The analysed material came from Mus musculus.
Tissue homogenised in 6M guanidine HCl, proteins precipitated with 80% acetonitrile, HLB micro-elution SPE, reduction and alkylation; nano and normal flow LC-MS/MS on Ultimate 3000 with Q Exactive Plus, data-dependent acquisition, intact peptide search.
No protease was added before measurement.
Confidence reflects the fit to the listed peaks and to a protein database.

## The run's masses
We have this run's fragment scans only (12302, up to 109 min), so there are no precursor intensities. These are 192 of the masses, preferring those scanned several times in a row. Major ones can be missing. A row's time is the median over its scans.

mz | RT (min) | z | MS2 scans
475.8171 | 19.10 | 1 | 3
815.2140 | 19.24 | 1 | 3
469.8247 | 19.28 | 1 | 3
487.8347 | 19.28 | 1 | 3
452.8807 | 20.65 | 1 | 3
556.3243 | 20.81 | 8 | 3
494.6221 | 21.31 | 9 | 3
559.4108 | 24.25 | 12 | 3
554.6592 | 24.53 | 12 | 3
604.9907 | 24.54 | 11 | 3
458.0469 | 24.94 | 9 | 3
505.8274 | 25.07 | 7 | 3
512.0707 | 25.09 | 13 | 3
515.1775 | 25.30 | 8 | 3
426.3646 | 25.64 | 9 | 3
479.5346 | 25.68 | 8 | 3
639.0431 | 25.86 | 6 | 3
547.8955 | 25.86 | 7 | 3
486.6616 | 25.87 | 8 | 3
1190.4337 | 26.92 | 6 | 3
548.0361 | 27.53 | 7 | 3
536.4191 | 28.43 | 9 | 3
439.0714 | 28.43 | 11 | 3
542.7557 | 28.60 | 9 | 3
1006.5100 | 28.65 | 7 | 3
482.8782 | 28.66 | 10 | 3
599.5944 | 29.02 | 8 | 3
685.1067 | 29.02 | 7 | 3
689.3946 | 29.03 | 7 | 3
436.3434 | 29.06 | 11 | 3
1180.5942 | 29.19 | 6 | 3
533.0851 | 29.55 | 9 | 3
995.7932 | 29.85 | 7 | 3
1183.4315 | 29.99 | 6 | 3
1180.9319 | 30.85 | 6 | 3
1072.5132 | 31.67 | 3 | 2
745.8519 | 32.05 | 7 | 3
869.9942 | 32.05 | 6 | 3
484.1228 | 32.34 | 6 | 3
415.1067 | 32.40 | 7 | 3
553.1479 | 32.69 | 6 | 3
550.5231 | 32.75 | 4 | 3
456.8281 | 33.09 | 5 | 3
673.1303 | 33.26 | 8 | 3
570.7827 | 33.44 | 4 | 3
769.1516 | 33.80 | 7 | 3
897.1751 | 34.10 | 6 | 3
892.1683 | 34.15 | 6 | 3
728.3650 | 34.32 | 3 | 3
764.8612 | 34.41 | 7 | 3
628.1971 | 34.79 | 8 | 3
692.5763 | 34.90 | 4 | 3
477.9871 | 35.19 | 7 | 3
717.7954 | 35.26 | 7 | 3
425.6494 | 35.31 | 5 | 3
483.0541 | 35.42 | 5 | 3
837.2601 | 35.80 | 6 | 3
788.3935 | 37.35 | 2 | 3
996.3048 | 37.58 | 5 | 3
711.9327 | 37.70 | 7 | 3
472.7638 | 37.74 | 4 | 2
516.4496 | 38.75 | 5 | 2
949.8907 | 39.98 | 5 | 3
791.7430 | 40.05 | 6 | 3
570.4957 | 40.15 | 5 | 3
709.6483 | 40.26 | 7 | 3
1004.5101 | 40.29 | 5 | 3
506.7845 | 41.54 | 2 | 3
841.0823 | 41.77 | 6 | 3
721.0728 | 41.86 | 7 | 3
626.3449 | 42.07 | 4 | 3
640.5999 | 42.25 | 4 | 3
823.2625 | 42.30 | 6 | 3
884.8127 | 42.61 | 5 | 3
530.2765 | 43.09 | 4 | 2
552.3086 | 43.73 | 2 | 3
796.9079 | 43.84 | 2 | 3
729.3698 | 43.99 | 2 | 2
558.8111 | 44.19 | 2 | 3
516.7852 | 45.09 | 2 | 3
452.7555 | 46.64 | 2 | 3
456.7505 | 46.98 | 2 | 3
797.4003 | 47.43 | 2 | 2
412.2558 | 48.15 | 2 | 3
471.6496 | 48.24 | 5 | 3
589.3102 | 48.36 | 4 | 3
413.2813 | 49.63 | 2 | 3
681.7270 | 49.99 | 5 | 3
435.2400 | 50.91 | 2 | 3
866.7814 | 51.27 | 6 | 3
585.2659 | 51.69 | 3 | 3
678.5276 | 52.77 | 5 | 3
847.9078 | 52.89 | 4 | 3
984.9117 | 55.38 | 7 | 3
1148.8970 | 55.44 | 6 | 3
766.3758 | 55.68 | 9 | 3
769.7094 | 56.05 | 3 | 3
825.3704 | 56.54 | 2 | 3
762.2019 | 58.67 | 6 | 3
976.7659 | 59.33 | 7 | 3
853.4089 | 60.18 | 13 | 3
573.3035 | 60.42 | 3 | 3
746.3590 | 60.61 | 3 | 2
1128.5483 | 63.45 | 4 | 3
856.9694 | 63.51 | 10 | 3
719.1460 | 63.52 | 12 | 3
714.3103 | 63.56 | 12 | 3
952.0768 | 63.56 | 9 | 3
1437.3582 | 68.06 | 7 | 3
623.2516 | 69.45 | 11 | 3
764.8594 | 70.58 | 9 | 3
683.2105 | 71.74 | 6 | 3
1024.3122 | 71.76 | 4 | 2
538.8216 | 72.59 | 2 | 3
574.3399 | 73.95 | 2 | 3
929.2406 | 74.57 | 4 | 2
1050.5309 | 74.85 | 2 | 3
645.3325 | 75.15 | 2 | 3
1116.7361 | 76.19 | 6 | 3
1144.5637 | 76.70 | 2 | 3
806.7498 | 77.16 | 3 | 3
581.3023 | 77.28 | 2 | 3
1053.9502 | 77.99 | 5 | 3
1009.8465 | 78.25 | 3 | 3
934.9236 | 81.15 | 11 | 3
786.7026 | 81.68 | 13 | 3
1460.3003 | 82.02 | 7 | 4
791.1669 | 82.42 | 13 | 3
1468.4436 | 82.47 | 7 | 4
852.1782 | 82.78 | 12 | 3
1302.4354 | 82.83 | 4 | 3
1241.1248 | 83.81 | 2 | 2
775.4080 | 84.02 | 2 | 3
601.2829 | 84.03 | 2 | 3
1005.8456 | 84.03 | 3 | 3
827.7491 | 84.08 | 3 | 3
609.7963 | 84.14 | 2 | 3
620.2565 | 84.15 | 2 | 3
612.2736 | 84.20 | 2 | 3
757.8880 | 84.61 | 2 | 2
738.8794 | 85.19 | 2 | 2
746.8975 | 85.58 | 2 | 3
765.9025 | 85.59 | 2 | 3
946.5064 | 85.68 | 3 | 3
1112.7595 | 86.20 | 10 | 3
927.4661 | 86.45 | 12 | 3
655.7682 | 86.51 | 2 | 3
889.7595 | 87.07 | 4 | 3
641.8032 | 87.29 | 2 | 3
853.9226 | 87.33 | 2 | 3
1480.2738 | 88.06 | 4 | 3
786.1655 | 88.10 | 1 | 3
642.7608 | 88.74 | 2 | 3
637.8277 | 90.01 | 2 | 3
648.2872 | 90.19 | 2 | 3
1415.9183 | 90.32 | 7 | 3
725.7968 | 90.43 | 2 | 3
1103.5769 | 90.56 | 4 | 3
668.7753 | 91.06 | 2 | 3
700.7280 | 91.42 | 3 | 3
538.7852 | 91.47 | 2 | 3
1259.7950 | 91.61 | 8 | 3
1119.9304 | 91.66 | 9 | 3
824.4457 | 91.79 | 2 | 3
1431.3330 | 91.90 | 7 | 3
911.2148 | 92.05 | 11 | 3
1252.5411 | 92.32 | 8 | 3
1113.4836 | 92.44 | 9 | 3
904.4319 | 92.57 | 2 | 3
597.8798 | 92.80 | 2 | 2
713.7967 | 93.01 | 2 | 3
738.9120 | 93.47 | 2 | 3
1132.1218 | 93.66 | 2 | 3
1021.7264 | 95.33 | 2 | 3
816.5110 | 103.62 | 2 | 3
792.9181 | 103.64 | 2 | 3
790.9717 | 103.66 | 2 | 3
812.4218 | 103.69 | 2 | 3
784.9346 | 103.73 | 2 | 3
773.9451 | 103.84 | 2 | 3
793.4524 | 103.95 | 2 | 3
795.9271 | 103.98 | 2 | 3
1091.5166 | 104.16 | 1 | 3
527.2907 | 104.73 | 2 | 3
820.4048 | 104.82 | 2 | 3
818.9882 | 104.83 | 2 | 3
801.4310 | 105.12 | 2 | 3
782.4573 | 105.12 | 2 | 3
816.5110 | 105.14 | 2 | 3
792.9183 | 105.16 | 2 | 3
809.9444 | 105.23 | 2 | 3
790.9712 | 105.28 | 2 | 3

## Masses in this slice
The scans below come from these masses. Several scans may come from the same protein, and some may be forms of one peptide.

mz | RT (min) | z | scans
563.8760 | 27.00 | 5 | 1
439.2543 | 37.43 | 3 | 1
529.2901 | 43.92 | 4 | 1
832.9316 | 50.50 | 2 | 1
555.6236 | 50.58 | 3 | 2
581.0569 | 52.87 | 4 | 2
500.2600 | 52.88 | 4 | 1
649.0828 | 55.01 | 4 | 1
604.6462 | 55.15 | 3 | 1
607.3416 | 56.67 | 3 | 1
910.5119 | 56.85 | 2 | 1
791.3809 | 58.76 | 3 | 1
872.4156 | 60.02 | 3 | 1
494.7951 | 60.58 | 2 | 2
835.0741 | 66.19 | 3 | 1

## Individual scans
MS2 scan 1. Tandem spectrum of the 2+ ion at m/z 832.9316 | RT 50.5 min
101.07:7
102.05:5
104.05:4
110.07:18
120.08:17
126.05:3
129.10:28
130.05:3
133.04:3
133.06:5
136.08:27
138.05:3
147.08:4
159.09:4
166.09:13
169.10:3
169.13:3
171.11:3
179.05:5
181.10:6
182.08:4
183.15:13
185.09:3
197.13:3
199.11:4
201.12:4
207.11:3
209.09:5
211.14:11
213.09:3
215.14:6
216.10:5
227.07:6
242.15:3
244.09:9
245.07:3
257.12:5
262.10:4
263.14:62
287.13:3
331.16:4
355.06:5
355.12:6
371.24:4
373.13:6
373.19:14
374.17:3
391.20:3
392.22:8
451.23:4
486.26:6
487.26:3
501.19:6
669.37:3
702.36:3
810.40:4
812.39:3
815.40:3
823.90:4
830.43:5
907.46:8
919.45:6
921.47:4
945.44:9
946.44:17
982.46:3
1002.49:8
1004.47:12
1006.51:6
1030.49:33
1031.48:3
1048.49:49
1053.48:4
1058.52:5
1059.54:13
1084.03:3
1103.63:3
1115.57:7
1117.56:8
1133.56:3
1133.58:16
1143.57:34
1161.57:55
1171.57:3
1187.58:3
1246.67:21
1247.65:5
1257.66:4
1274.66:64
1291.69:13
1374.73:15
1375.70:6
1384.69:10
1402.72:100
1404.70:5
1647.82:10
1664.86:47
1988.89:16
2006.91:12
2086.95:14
Sequence: TNAFRYGHTLIQPF [99%]
Source protein: Myeloperoxidase (Mpo, P11247)
Peak identities: 101.07: immonium Q; 110.07: immonium H; 120.08: immonium F; 136.08: immonium Y; 166.09: y1; 197.13: TL-H2O internal; 215.14: TL internal; 216.10: b2; 242.15: IQ internal; 263.14: y2; 287.13: b3; 373.19: y3-H2O; 374.17: y3-NH3; 391.20: y3; 487.26: y4-NH3; 1030.49: b9-H2O; 1031.48: b9-NH3; 1048.49: b9; 1058.52: y9-NH3; 1133.58: a10; 1143.57: b10-H2O; 1161.57: b10; 1246.67: a11; 1274.66: b11; 1374.73: a12; 1402.72: b12; 1664.86: precursor

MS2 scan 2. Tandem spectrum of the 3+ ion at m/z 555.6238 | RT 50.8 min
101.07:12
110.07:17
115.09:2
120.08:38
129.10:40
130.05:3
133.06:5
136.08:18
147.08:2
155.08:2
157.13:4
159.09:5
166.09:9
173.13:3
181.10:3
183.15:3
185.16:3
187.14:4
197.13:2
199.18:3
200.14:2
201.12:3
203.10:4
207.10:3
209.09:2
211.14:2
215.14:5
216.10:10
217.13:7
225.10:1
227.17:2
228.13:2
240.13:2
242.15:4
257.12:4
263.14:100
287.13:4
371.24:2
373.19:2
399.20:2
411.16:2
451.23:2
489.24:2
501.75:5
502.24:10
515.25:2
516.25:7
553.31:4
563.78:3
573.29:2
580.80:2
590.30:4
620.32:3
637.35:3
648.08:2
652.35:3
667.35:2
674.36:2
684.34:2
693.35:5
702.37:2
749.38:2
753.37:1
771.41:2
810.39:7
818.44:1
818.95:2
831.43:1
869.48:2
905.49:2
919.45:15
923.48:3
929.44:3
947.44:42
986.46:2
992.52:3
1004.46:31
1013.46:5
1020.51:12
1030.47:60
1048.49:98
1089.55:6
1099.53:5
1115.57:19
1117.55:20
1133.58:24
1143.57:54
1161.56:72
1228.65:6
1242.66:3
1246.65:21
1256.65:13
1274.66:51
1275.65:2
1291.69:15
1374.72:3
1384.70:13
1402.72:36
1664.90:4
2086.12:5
Same neutral mass as scan 1, in a different charge state and at about the same time. Recurring here: scan 1's b2, b3, b9, b10, b11, b12, y1 and y2.
Sequence: TNAFRYGHTLIQPF [99%]
Source protein: Myeloperoxidase (Mpo, P11247)
Peak identities: 101.07: immonium Q; 110.07: immonium H; 120.08: immonium F; 136.08: immonium Y; 166.09: y1; 187.14: TL-CO internal; 197.13: TL-H2O internal; 199.18: LI-CO internal; 215.14: TL internal; 216.10: b2; 227.17: LI internal; 242.15: IQ internal; 263.14: y2; 287.13: b3; 373.19: y3-H2O; 590.30: b5; 693.35: b12-NH3²⁺; 753.37: b6; 810.39: b7; 919.45: a8; 929.44: b8-H2O; 947.44: b8; 1030.47: b9-H2O; 1048.49: b9; 1133.58: a10; 1143.57: b10-H2O; 1161.56: b10; 1256.65: b11-H2O; 1274.66: b11; 1374.72: a12; 1384.70: b12-H2O; 1402.72: b12

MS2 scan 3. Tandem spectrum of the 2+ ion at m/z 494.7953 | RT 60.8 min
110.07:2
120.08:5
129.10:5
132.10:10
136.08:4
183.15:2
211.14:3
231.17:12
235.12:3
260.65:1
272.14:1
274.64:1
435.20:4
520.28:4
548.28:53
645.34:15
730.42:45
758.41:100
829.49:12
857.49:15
Sequence: RDYLPLVL [95%]
Source protein: Myeloperoxidase (Mpo, P11247)
Peak identities: 132.10: y1; 136.08: immonium Y; 183.15: LP-CO internal; 211.14: LP internal; 231.17: y2; 272.14: b2; 274.64: b4²⁺; 435.20: b3; 520.28: a4; 548.28: b4; 645.34: b5; 730.42: a6; 758.41: b6; 829.49: a7; 857.49: b7

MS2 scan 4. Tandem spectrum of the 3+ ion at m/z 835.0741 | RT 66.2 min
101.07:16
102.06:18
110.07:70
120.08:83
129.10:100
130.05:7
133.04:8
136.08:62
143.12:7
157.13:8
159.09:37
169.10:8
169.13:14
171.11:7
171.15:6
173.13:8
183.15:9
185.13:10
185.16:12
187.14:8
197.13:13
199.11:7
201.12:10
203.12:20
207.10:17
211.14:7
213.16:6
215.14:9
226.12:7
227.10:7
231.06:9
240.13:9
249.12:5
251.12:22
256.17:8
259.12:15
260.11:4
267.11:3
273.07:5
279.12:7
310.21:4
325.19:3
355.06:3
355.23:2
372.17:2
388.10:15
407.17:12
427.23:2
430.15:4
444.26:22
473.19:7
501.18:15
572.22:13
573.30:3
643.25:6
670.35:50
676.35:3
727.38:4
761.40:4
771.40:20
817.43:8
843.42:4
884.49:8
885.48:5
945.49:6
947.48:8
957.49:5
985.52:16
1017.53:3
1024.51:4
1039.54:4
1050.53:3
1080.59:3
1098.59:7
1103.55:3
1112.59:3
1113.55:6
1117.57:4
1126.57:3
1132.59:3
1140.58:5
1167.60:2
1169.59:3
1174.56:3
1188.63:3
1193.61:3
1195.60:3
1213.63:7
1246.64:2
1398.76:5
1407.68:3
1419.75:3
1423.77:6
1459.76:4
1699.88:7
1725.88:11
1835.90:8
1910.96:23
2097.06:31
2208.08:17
Sequence: FMQWGQFLDHDITLTPEPATR [99%]
Source protein: Myeloperoxidase (Mpo, P11247)
Peak identities: 102.06: immonium E; 110.07: immonium H; 120.08: immonium F; 159.09: immonium W; 169.10: PA internal; 171.11: TP-CO internal; 187.14: IT-CO internal; 197.13: IT-H2O internal; 199.11: TP internal; 215.14: IT internal; 227.10: PE internal; 251.12: a2; 260.11: MQ internal; 279.12: b2; 407.17: b3; 427.23: y4-NH3; 444.26: y4; 573.30: y5; 670.35: y6; 771.40: y7; 884.49: y8; 947.48: y17-NH3²⁺; 985.52: y9; 1080.59: y10-H2O; 1098.59: y10; 1169.59: y20-H2O²⁺; 1213.63: y11; 1725.88: y15; 1835.90: y16-H2O; 1910.96: y17; 2097.06: y18; 2208.08: y19-NH3

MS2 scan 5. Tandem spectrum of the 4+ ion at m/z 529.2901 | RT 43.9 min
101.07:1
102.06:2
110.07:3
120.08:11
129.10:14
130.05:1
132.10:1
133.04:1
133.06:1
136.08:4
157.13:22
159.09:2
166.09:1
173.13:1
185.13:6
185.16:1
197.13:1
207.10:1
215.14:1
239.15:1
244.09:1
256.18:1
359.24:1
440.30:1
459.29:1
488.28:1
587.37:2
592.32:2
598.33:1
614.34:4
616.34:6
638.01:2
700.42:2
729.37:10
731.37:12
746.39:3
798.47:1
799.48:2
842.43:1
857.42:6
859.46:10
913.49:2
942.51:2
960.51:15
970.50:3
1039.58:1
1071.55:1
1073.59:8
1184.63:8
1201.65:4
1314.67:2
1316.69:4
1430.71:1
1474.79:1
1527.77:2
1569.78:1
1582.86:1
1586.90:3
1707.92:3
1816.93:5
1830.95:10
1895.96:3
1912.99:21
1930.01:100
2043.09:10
Sequence: AIVRFPNDQLTKDQERAL [99%]
Source protein: Myeloperoxidase (Mpo, P11247)
Peak identities: 101.07: immonium Q; 102.06: immonium E; 120.08: immonium F; 132.10: y1; 157.13: a2; 185.13: b2; 197.13: LT-H2O internal; 215.14: LT internal; 244.09: DQ internal; 256.18: VR internal; 359.24: y3; 440.30: b4; 488.28: y4; 587.37: b5; 592.32: y10-H2O²⁺; 598.33: y5-H2O; 616.34: y5; 638.01: b16³⁺; 731.37: y6; 798.47: b7; 842.43: y7-NH3; 859.46: y7; 913.49: b8; 960.51: y8; 1073.59: y9; 1184.63: y10-NH3; 1201.65: y10; 1316.69: y11; 1430.71: y12; 1527.77: y13; 1830.95: y15; 1912.99: y16-NH3; 1930.01: y16; 2043.09: y17

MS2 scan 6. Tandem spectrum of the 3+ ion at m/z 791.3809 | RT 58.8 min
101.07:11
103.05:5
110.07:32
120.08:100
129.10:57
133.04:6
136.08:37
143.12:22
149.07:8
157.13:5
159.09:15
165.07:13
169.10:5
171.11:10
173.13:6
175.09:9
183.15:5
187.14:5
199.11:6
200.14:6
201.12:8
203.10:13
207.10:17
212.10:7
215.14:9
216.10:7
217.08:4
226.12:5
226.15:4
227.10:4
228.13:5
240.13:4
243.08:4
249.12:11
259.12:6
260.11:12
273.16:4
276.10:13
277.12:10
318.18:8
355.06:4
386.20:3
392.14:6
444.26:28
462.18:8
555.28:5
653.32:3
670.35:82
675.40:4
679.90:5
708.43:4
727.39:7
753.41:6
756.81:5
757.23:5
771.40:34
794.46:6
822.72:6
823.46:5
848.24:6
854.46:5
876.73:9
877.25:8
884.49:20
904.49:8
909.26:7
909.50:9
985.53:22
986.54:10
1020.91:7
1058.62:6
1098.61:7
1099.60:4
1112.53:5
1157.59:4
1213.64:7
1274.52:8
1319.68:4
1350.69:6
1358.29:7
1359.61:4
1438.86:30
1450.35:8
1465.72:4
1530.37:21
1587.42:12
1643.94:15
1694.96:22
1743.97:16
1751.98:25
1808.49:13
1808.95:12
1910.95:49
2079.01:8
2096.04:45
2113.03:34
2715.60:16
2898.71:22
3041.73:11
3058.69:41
Against scan 4, this peptide measures about 131.08 Da lighter. Shared peaks include scan 4's y4, y6, y7, y8, y9, y10, y11 and y17. Shifted by that mass: that scan's b3 to 276.10 (b2 here).
Sequence: M[Oxidation]QWGQFLDHDITLTPEPATR [75%] / MQW[Oxidation]GQFLDHDITLTPEPATR [25%]
The fragments leave the site open.
Source protein: Myeloperoxidase (Mpo, P11247)
Peak identities for the leading candidate: 101.07: immonium Q; 110.07: immonium H; 120.08: immonium F; 159.09: immonium W; 212.10: b2-CH4SO; 276.10: b2; 386.20: y7²⁺; 444.26: y4; 462.18: b3; 555.28: y5-H2O; 653.32: y6-NH3; 670.35: y6; 771.40: y7; 884.49: y8; 985.53: y9; 1098.61: y10; 1213.64: y11; 1274.52: b10; 1350.69: y12; 1465.72: y13; 1910.95: y17; 2079.01: y18-H2O

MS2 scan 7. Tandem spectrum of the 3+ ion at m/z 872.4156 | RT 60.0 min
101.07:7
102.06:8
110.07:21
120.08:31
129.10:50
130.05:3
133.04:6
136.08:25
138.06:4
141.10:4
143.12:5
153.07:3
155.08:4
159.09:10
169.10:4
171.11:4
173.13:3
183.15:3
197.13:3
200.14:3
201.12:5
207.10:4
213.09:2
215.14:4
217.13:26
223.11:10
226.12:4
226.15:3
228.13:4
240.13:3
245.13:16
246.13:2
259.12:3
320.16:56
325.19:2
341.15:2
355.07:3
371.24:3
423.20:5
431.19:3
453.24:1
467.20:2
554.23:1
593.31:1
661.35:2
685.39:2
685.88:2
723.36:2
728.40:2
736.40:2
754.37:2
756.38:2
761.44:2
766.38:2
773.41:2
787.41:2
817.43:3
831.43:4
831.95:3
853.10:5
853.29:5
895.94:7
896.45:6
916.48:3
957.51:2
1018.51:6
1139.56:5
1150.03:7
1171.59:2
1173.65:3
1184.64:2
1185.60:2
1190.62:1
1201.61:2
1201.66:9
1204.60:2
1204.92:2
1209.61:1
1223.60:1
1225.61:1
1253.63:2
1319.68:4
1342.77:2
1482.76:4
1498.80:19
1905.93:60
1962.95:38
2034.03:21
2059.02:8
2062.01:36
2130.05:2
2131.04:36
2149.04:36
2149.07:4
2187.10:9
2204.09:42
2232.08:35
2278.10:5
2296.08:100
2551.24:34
Sequence: ASNRAFVRWLPAEYEDGVSM[Oxidation]PFG [99%]
Source protein: Myeloperoxidase (Mpo, P11247)
Peak identities: 102.06: immonium E; 120.08: immonium F; 136.08: immonium Y; 141.10: PA-CO internal; 159.09: immonium W; 169.10: PA internal; 217.13: PF-CO internal; 223.11: y2; 245.13: PF internal; 320.16: y3; 467.20: y4; 554.23: y5; 831.43: b14²⁺; 1184.64: b10-NH3; 1201.66: b10; 1498.80: b13; 1905.93: b16; 1962.95: b17; 2034.03: a18; 2062.01: b18; 2131.04: b19-H2O; 2149.04: b19; 2232.08: b20-CH4SO; 2296.08: b20

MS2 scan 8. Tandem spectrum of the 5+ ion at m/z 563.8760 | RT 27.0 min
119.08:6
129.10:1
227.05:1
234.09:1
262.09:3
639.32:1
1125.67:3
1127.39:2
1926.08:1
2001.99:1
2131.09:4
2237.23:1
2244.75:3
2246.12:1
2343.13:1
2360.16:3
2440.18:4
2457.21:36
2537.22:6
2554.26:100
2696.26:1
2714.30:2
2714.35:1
Sequence: TC[Carbamidomethyl]PPNDKYRTITGHC[Carbamidomethyl]NNRRSPTLG [90%]
Source protein: Myeloperoxidase (Mpo, P11247)
Peak identities: 234.09: a2; 262.09: b2; 2131.09: y18; 2246.12: y19; 2343.13: y20-NH3; 2360.16: y20; 2440.18: y21-NH3; 2457.21: y21; 2537.22: y22-NH3; 2554.26: y22; 2696.26: y23-H2O; 2714.30: y23

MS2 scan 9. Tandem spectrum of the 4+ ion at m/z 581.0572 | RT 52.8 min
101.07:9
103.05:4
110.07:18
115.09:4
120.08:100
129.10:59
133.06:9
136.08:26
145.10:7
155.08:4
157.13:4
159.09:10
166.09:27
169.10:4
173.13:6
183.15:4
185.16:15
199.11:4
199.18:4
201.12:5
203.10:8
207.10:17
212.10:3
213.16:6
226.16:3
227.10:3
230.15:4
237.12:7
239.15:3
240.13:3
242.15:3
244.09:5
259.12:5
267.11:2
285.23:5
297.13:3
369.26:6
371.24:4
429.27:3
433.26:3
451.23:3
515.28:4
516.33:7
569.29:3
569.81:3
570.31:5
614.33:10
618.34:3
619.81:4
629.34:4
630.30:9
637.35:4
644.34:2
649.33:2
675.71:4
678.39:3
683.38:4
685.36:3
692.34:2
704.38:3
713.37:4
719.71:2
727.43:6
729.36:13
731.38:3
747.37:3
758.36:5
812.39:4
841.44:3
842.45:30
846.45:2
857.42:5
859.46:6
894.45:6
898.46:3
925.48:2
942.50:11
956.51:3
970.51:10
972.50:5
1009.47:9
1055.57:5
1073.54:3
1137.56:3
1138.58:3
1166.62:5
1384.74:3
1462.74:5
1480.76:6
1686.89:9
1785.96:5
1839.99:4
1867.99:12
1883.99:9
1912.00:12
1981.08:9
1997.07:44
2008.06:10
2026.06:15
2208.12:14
Sequence: IVRFPNDQLTKDQERALMF [99%]
Source protein: Myeloperoxidase (Mpo, P11247)
Peak identities: 120.08: immonium F; 166.09: y1; 185.16: a2; 213.16: b2; 297.13: y2; 369.26: b3; 516.33: b4; 569.29: y9²⁺; 614.33: b15³⁺; 619.81: y10²⁺; 637.35: y5; 675.71: b17³⁺; 727.43: b6; 731.38: y12-H2O²⁺; 842.45: b7; 894.45: y7; 956.51: b16²⁺; 970.51: b8; 1009.47: y8; 1137.56: y9; 1138.58: y9 M+1; 1166.62: b10-H2O; 1462.74: y12-NH3; 1912.00: b16; 2008.06: b17-NH3; 2208.12: y18

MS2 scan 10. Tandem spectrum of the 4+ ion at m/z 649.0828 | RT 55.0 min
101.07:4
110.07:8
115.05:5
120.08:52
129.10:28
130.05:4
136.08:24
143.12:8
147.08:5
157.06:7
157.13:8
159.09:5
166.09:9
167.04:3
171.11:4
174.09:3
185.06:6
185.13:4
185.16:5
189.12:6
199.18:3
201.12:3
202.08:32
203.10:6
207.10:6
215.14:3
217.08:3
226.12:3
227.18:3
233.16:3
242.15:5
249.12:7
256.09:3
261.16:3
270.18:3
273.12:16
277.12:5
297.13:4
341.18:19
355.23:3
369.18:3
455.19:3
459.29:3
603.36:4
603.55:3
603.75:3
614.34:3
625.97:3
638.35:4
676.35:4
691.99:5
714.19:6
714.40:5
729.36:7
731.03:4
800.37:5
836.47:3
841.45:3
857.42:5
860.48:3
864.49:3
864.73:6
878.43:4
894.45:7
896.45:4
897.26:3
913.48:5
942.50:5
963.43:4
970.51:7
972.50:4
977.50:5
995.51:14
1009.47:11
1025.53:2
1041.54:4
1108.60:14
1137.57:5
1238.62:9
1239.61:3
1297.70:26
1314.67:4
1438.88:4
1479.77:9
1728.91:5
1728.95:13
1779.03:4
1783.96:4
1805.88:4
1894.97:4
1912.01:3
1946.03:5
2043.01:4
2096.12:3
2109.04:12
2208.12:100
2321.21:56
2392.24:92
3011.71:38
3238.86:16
Against scan 9, this peptide measures about 272.10 Da heavier. Shared peaks include scan 9's y1, y2, y7, y8, y9 and y18.
Sequence: SNAIVRFPNDQLTKDQERALMF [99%]
Source protein: Myeloperoxidase (Mpo, P11247)
Peak identities: 120.08: immonium F; 157.13: AI-CO internal; 166.09: y1; 174.09: a2; 185.06: b2-NH3; 185.13: AI internal; 202.08: b2; 215.14: LT internal; 242.15: QL internal; 256.09: b3-NH3; 273.12: b3; 297.13: y2; 369.18: b4-NH3; 455.19: PNDQ internal; 676.35: y11²⁺; 894.45: y7; 1009.47: y8; 1137.57: y9; 1238.62: y10; 1479.77: y12; 1805.88: y15; 2109.04: y17; 2208.12: y18; 2321.21: y19; 2392.24: y20

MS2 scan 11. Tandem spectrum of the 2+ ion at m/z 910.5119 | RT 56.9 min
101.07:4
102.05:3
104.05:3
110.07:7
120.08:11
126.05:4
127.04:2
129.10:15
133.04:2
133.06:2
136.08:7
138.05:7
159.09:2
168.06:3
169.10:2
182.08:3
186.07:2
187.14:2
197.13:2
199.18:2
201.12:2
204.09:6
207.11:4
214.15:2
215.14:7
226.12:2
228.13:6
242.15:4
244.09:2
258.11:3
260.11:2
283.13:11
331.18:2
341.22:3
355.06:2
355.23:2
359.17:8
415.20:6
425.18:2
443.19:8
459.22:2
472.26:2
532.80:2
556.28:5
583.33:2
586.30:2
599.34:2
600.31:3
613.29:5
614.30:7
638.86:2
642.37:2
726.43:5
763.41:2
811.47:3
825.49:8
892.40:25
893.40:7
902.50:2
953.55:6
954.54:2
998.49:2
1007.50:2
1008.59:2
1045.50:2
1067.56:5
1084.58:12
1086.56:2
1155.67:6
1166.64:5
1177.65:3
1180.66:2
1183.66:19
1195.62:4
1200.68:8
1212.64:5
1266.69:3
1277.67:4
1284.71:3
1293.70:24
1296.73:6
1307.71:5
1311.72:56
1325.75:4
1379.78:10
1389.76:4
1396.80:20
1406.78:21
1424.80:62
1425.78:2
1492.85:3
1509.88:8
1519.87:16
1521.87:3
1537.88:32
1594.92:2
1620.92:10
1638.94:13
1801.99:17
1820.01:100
Sequence: QEARKIVGAMVQIITY [99%]
Source protein: Myeloperoxidase (Mpo, P11247)
Peak identities: 101.07: a1; 102.05: immonium E; 104.05: immonium M; 136.08: immonium Y; 182.08: y1; 187.14: IT-CO internal; 197.13: IT-H2O internal; 214.15: QI-CO internal; 215.14: IT internal; 228.13: VQ internal; 242.15: QI internal; 258.11: b2; 260.11: GAM internal; 283.13: y2; 341.22: VQI internal; 355.23: QII internal; 359.17: MVQ internal; 472.26: MVQI internal; 583.33: b11-H2O²⁺; 726.43: b6; 811.47: b15-NH3²⁺; 825.49: b7; 953.55: b9; 1067.56: b10-NH3; 1084.58: b10; 1155.67: a11; 1166.64: b11-NH3; 1183.66: b11; 1293.70: b12-H2O; 1311.72: b12; 1396.80: a13; 1406.78: b13-H2O; 1424.80: b13; 1519.87: b14-H2O; 1537.88: b14; 1620.92: b15-H2O; 1638.94: b15; 1820.01: precursor

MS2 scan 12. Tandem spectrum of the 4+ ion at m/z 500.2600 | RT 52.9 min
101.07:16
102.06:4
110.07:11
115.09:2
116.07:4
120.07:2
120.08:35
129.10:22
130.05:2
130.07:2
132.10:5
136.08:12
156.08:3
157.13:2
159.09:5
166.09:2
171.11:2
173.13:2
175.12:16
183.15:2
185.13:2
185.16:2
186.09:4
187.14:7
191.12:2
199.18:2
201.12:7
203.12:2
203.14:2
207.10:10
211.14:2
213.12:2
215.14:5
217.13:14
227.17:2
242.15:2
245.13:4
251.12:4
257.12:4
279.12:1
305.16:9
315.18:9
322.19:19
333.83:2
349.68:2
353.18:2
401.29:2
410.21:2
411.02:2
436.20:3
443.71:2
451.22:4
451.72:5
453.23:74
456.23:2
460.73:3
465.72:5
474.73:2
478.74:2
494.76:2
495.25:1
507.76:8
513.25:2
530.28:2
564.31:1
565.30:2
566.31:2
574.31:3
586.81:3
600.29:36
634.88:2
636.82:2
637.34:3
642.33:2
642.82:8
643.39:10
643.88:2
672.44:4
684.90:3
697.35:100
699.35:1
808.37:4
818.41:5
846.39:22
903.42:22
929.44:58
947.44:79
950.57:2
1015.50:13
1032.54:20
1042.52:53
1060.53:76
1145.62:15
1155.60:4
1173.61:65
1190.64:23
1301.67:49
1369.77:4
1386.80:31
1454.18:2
Sequence: NAFRYGHTLIQPFMFR [99%]
Source protein: Myeloperoxidase (Mpo, P11247)
Peak identities: 110.07: immonium H; 120.08: immonium F; 136.08: immonium Y; 175.12: y1; 186.09: b2; 187.14: TL-CO internal; 199.18: LI-CO internal; 215.14: TL internal; 227.17: LI internal; 242.15: IQ internal; 245.13: b4²⁺; 251.12: FM-CO internal; 279.12: FM internal; 305.16: a3; 322.19: y2; 436.20: y3-NH3; 453.23: y3; 600.29: y4; 642.33: b11-H2O²⁺; 642.82: b11-NH3²⁺; 697.35: y5; 808.37: y6-NH3; 846.39: b7; 929.44: b8-H2O; 947.44: b8; 1032.54: a9; 1042.52: b9-H2O; 1060.53: b9; 1145.62: a10; 1155.60: b10-H2O; 1173.61: b10; 1301.67: b11

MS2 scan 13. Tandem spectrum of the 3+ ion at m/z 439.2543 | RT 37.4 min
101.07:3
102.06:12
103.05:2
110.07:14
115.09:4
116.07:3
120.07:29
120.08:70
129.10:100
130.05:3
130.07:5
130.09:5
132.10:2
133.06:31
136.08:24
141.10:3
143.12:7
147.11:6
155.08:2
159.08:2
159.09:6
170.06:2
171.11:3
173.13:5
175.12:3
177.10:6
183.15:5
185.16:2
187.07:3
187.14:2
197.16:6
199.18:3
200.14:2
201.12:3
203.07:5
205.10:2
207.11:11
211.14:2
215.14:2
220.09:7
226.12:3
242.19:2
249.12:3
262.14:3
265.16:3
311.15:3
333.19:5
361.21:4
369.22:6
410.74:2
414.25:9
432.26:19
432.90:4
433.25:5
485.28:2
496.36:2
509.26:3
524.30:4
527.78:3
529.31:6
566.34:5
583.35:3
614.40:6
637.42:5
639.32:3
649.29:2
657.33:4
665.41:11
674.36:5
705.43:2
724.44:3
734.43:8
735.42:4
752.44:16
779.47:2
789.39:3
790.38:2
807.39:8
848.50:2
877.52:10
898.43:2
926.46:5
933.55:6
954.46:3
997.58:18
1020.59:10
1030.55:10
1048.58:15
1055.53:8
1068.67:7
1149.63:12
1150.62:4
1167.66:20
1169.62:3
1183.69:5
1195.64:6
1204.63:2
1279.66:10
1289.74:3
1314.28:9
Sequence: GFKVPLARQVSN [99%]
Source protein: Myeloperoxidase (Mpo, P11247)
Peak identities: 101.07: immonium Q; 120.08: immonium F; 133.06: y1; 177.10: a2; 203.07: y2-NH3; 205.10: b2; 220.09: y2; 265.16: b5²⁺; 333.19: b3; 414.25: b4-H2O; 432.26: b4; 433.25: precursor-H2O³⁺; 529.31: b5; 566.34: PLARQ internal; 657.33: y6-NH3; 665.41: PLARQV internal; 674.36: y6; 997.58: b9; 1183.69: b11

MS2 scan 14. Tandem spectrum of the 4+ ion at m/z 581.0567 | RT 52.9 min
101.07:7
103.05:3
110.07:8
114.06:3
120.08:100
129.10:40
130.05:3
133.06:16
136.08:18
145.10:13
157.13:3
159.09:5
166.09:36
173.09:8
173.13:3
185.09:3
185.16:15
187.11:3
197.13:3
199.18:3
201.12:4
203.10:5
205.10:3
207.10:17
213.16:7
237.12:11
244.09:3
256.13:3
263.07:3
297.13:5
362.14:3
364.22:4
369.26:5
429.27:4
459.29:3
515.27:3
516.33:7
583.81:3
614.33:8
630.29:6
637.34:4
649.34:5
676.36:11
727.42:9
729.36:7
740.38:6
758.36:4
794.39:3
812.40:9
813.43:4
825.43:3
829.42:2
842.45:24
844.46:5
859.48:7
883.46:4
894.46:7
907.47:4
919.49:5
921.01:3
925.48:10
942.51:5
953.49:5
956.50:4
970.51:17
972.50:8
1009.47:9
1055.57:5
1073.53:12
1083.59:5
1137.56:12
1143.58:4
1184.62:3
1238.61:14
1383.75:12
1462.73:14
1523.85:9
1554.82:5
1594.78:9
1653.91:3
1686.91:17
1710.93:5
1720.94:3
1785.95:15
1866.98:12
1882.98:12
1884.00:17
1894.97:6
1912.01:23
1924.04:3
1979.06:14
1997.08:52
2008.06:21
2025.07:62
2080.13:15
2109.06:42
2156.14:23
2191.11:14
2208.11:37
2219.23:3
Same precursor as scan 9 and at about the same time. Shared peaks include that scan's b16²⁺, y1, y2, y5, y7, y8, y9 and y18.
Sequence: IVRFPNDQLTKDQERALMF [99%]
Source protein: Myeloperoxidase (Mpo, P11247)
Peak identities: 101.07: immonium Q; 120.08: immonium F; 166.09: y1; 185.16: a2; 213.16: b2; 244.09: DQ internal; 297.13: y2; 364.22: b6²⁺; 369.26: b3; 515.27: RFPN internal; 516.33: b4; 583.81: b10-H2O²⁺; 614.33: b15³⁺; 637.34: y5; 676.36: y11²⁺; 727.42: b6; 740.38: y12²⁺; 825.43: b7-NH3; 842.45: b7; 894.46: y7; 953.49: b8-NH3; 956.50: b16²⁺; 970.51: b8; 1009.47: y8; 1083.59: b9; 1137.56: y9; 1184.62: b10; 1238.61: y10; 1462.73: y12-NH3; 1594.78: y13; 1884.00: a16; 1894.97: b16-NH3; 1912.01: b16; 1997.08: a17; 2008.06: b17-NH3; 2025.07: b17; 2109.06: y17; 2156.14: b18; 2191.11: y18-NH3; 2208.11: y18

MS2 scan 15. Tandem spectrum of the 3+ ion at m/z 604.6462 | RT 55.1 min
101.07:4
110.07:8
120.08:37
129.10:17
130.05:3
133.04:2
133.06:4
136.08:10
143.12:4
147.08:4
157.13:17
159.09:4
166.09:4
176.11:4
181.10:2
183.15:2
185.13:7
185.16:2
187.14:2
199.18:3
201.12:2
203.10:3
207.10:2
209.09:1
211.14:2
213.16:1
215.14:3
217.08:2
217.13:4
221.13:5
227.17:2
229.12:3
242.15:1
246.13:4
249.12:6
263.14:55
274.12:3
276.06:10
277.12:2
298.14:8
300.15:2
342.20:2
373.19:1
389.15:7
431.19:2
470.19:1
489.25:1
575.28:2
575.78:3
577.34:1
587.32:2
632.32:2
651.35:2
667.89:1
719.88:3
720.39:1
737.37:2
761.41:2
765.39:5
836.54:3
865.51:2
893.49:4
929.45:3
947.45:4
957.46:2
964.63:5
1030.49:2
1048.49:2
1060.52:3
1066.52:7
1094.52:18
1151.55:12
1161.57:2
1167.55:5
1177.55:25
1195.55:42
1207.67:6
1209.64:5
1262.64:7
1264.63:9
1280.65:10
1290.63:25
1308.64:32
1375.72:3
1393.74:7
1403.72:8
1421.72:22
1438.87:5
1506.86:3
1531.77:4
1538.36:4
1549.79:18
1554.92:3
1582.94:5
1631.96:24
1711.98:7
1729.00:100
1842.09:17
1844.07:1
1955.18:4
Compared with scan 2, the neutral mass is about 147.07 Da heavier. The peaks in common include that scan's y1 and y2. Shifted by that mass: scan 2's b5 to 737.37 (b6 here), b7 to 957.46 (b8 here), b8 to 1094.52 (b9 here), b9 to 1195.55 (b10 here), b10 to 1308.64 (b11 here).
Sequence: FTNAFRYGHTLIQPF [99%]
Source protein: Myeloperoxidase (Mpo, P11247)
Peak identities: 110.07: immonium H; 120.08: immonium F; 136.08: immonium Y; 166.09: y1; 187.14: TL-CO internal; 199.18: LI-CO internal; 215.14: TL internal; 221.13: a2; 227.17: LI internal; 242.15: IQ internal; 249.12: b2; 263.14: y2; 373.19: y3-H2O; 737.37: b6; 957.46: b8; 1066.52: a9; 1094.52: b9; 1177.55: b10-H2O; 1195.55: b10; 1280.65: a11; 1290.63: b11-H2O; 1308.64: b11; 1393.74: a12; 1403.72: b12-H2O; 1421.72: b12; 1531.77: b13-H2O; 1549.79: b13
Probably co-isolated: ALDC[Carbamidomethyl]ILPPTRPTDKPLRLPLQ/4 at m/z 604.34, with 147.08: y1; 185.13: b2; 300.15: b3; 964.63: y8; 1631.96: y14; 1729.00: y15; 1842.09: y16; 1955.18: y17

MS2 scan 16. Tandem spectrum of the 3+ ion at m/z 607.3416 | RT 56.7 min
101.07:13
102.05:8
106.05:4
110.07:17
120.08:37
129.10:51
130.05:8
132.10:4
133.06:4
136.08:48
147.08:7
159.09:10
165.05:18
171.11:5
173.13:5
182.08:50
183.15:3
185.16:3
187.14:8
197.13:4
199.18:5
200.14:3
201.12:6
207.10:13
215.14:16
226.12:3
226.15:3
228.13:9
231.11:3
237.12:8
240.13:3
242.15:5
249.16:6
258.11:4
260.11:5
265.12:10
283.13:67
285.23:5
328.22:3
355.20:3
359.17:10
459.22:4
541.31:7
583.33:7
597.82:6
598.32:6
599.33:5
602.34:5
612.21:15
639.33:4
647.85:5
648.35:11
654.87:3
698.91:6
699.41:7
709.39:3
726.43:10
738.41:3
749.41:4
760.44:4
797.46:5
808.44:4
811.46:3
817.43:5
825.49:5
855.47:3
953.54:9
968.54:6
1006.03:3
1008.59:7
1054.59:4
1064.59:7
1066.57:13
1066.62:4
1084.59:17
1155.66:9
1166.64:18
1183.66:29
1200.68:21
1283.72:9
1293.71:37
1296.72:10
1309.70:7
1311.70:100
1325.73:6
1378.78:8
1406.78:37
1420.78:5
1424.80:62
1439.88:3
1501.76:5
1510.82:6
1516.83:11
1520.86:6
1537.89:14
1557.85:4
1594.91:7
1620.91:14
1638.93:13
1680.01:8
Same neutral mass as scan 11, in a different charge state and at about the same time. Recurring here: scan 11's b10, b11, b12, b13, b14, b15, y1 and y2.
Sequence: QEARKIVGAMVQIITY [99%]
Source protein: Myeloperoxidase (Mpo, P11247)
Peak identities: 101.07: a1; 102.05: immonium E; 136.08: immonium Y; 182.08: y1; 187.14: IT-CO internal; 197.13: IT-H2O internal; 200.14: VQ-CO internal; 215.14: IT internal; 228.13: VQ internal; 231.11: MV internal; 242.15: QI internal; 258.11: b2; 260.11: GAM internal; 265.12: y2-H2O; 283.13: y2; 328.22: IIT internal; 355.20: b6-NH3²⁺; 359.17: MVQ internal; 583.33: b11-H2O²⁺; 647.85: b12-NH3²⁺; 709.39: b6-NH3; 726.43: b6; 760.44: b14-H2O²⁺; 811.46: b15-NH3²⁺; 825.49: b7; 953.54: b9; 1066.57: b10-H2O; 1084.59: b10; 1155.66: a11; 1166.64: b11-NH3; 1183.66: b11; 1283.72: a12; 1293.71: b12-H2O; 1311.70: b12; 1406.78: b13-H2O; 1424.80: b13; 1520.86: b14-NH3; 1537.89: b14; 1620.91: b15-H2O; 1638.93: b15

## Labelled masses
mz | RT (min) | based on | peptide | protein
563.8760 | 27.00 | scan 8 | TC[Carbamidomethyl]PPNDKYRTITGHC[Carbamidomethyl]NNRRSPTLG | Mpo
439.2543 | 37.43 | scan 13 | GFKVPLARQVSN | Mpo
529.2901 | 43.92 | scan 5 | AIVRFPNDQLTKDQERAL | Mpo
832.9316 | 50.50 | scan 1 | TNAFRYGHTLIQPF | Mpo
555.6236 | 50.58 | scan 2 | TNAFRYGHTLIQPF | Mpo
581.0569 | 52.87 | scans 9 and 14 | IVRFPNDQLTKDQERALMF | Mpo
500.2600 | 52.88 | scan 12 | NAFRYGHTLIQPFMFR | Mpo
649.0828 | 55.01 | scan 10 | SNAIVRFPNDQLTKDQERALMF | Mpo
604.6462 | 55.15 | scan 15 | FTNAFRYGHTLIQPF | Mpo
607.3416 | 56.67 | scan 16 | QEARKIVGAMVQIITY | Mpo
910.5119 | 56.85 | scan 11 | QEARKIVGAMVQIITY | Mpo
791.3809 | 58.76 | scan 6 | M[Oxidation]QWGQFLDHDITLTPEPATR (site uncertain) | Mpo
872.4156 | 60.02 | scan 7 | ASNRAFVRWLPAEYEDGVSM[Oxidation]PFG | Mpo
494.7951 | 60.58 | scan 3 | RDYLPLVL | Mpo
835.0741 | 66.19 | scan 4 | FMQWGQFLDHDITLTPEPATR | Mpo

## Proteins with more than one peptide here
- Scans 1, 2, 3, 4, 5, 6, 7, 8, 9, 10, 11, 12, 13, 14, 15 and 16: 13 peptides of Myeloperoxidase (Mpo, P11247). These scans cover residues 140-186, 195-246, 418-441 and 468-485 of its 718 residues.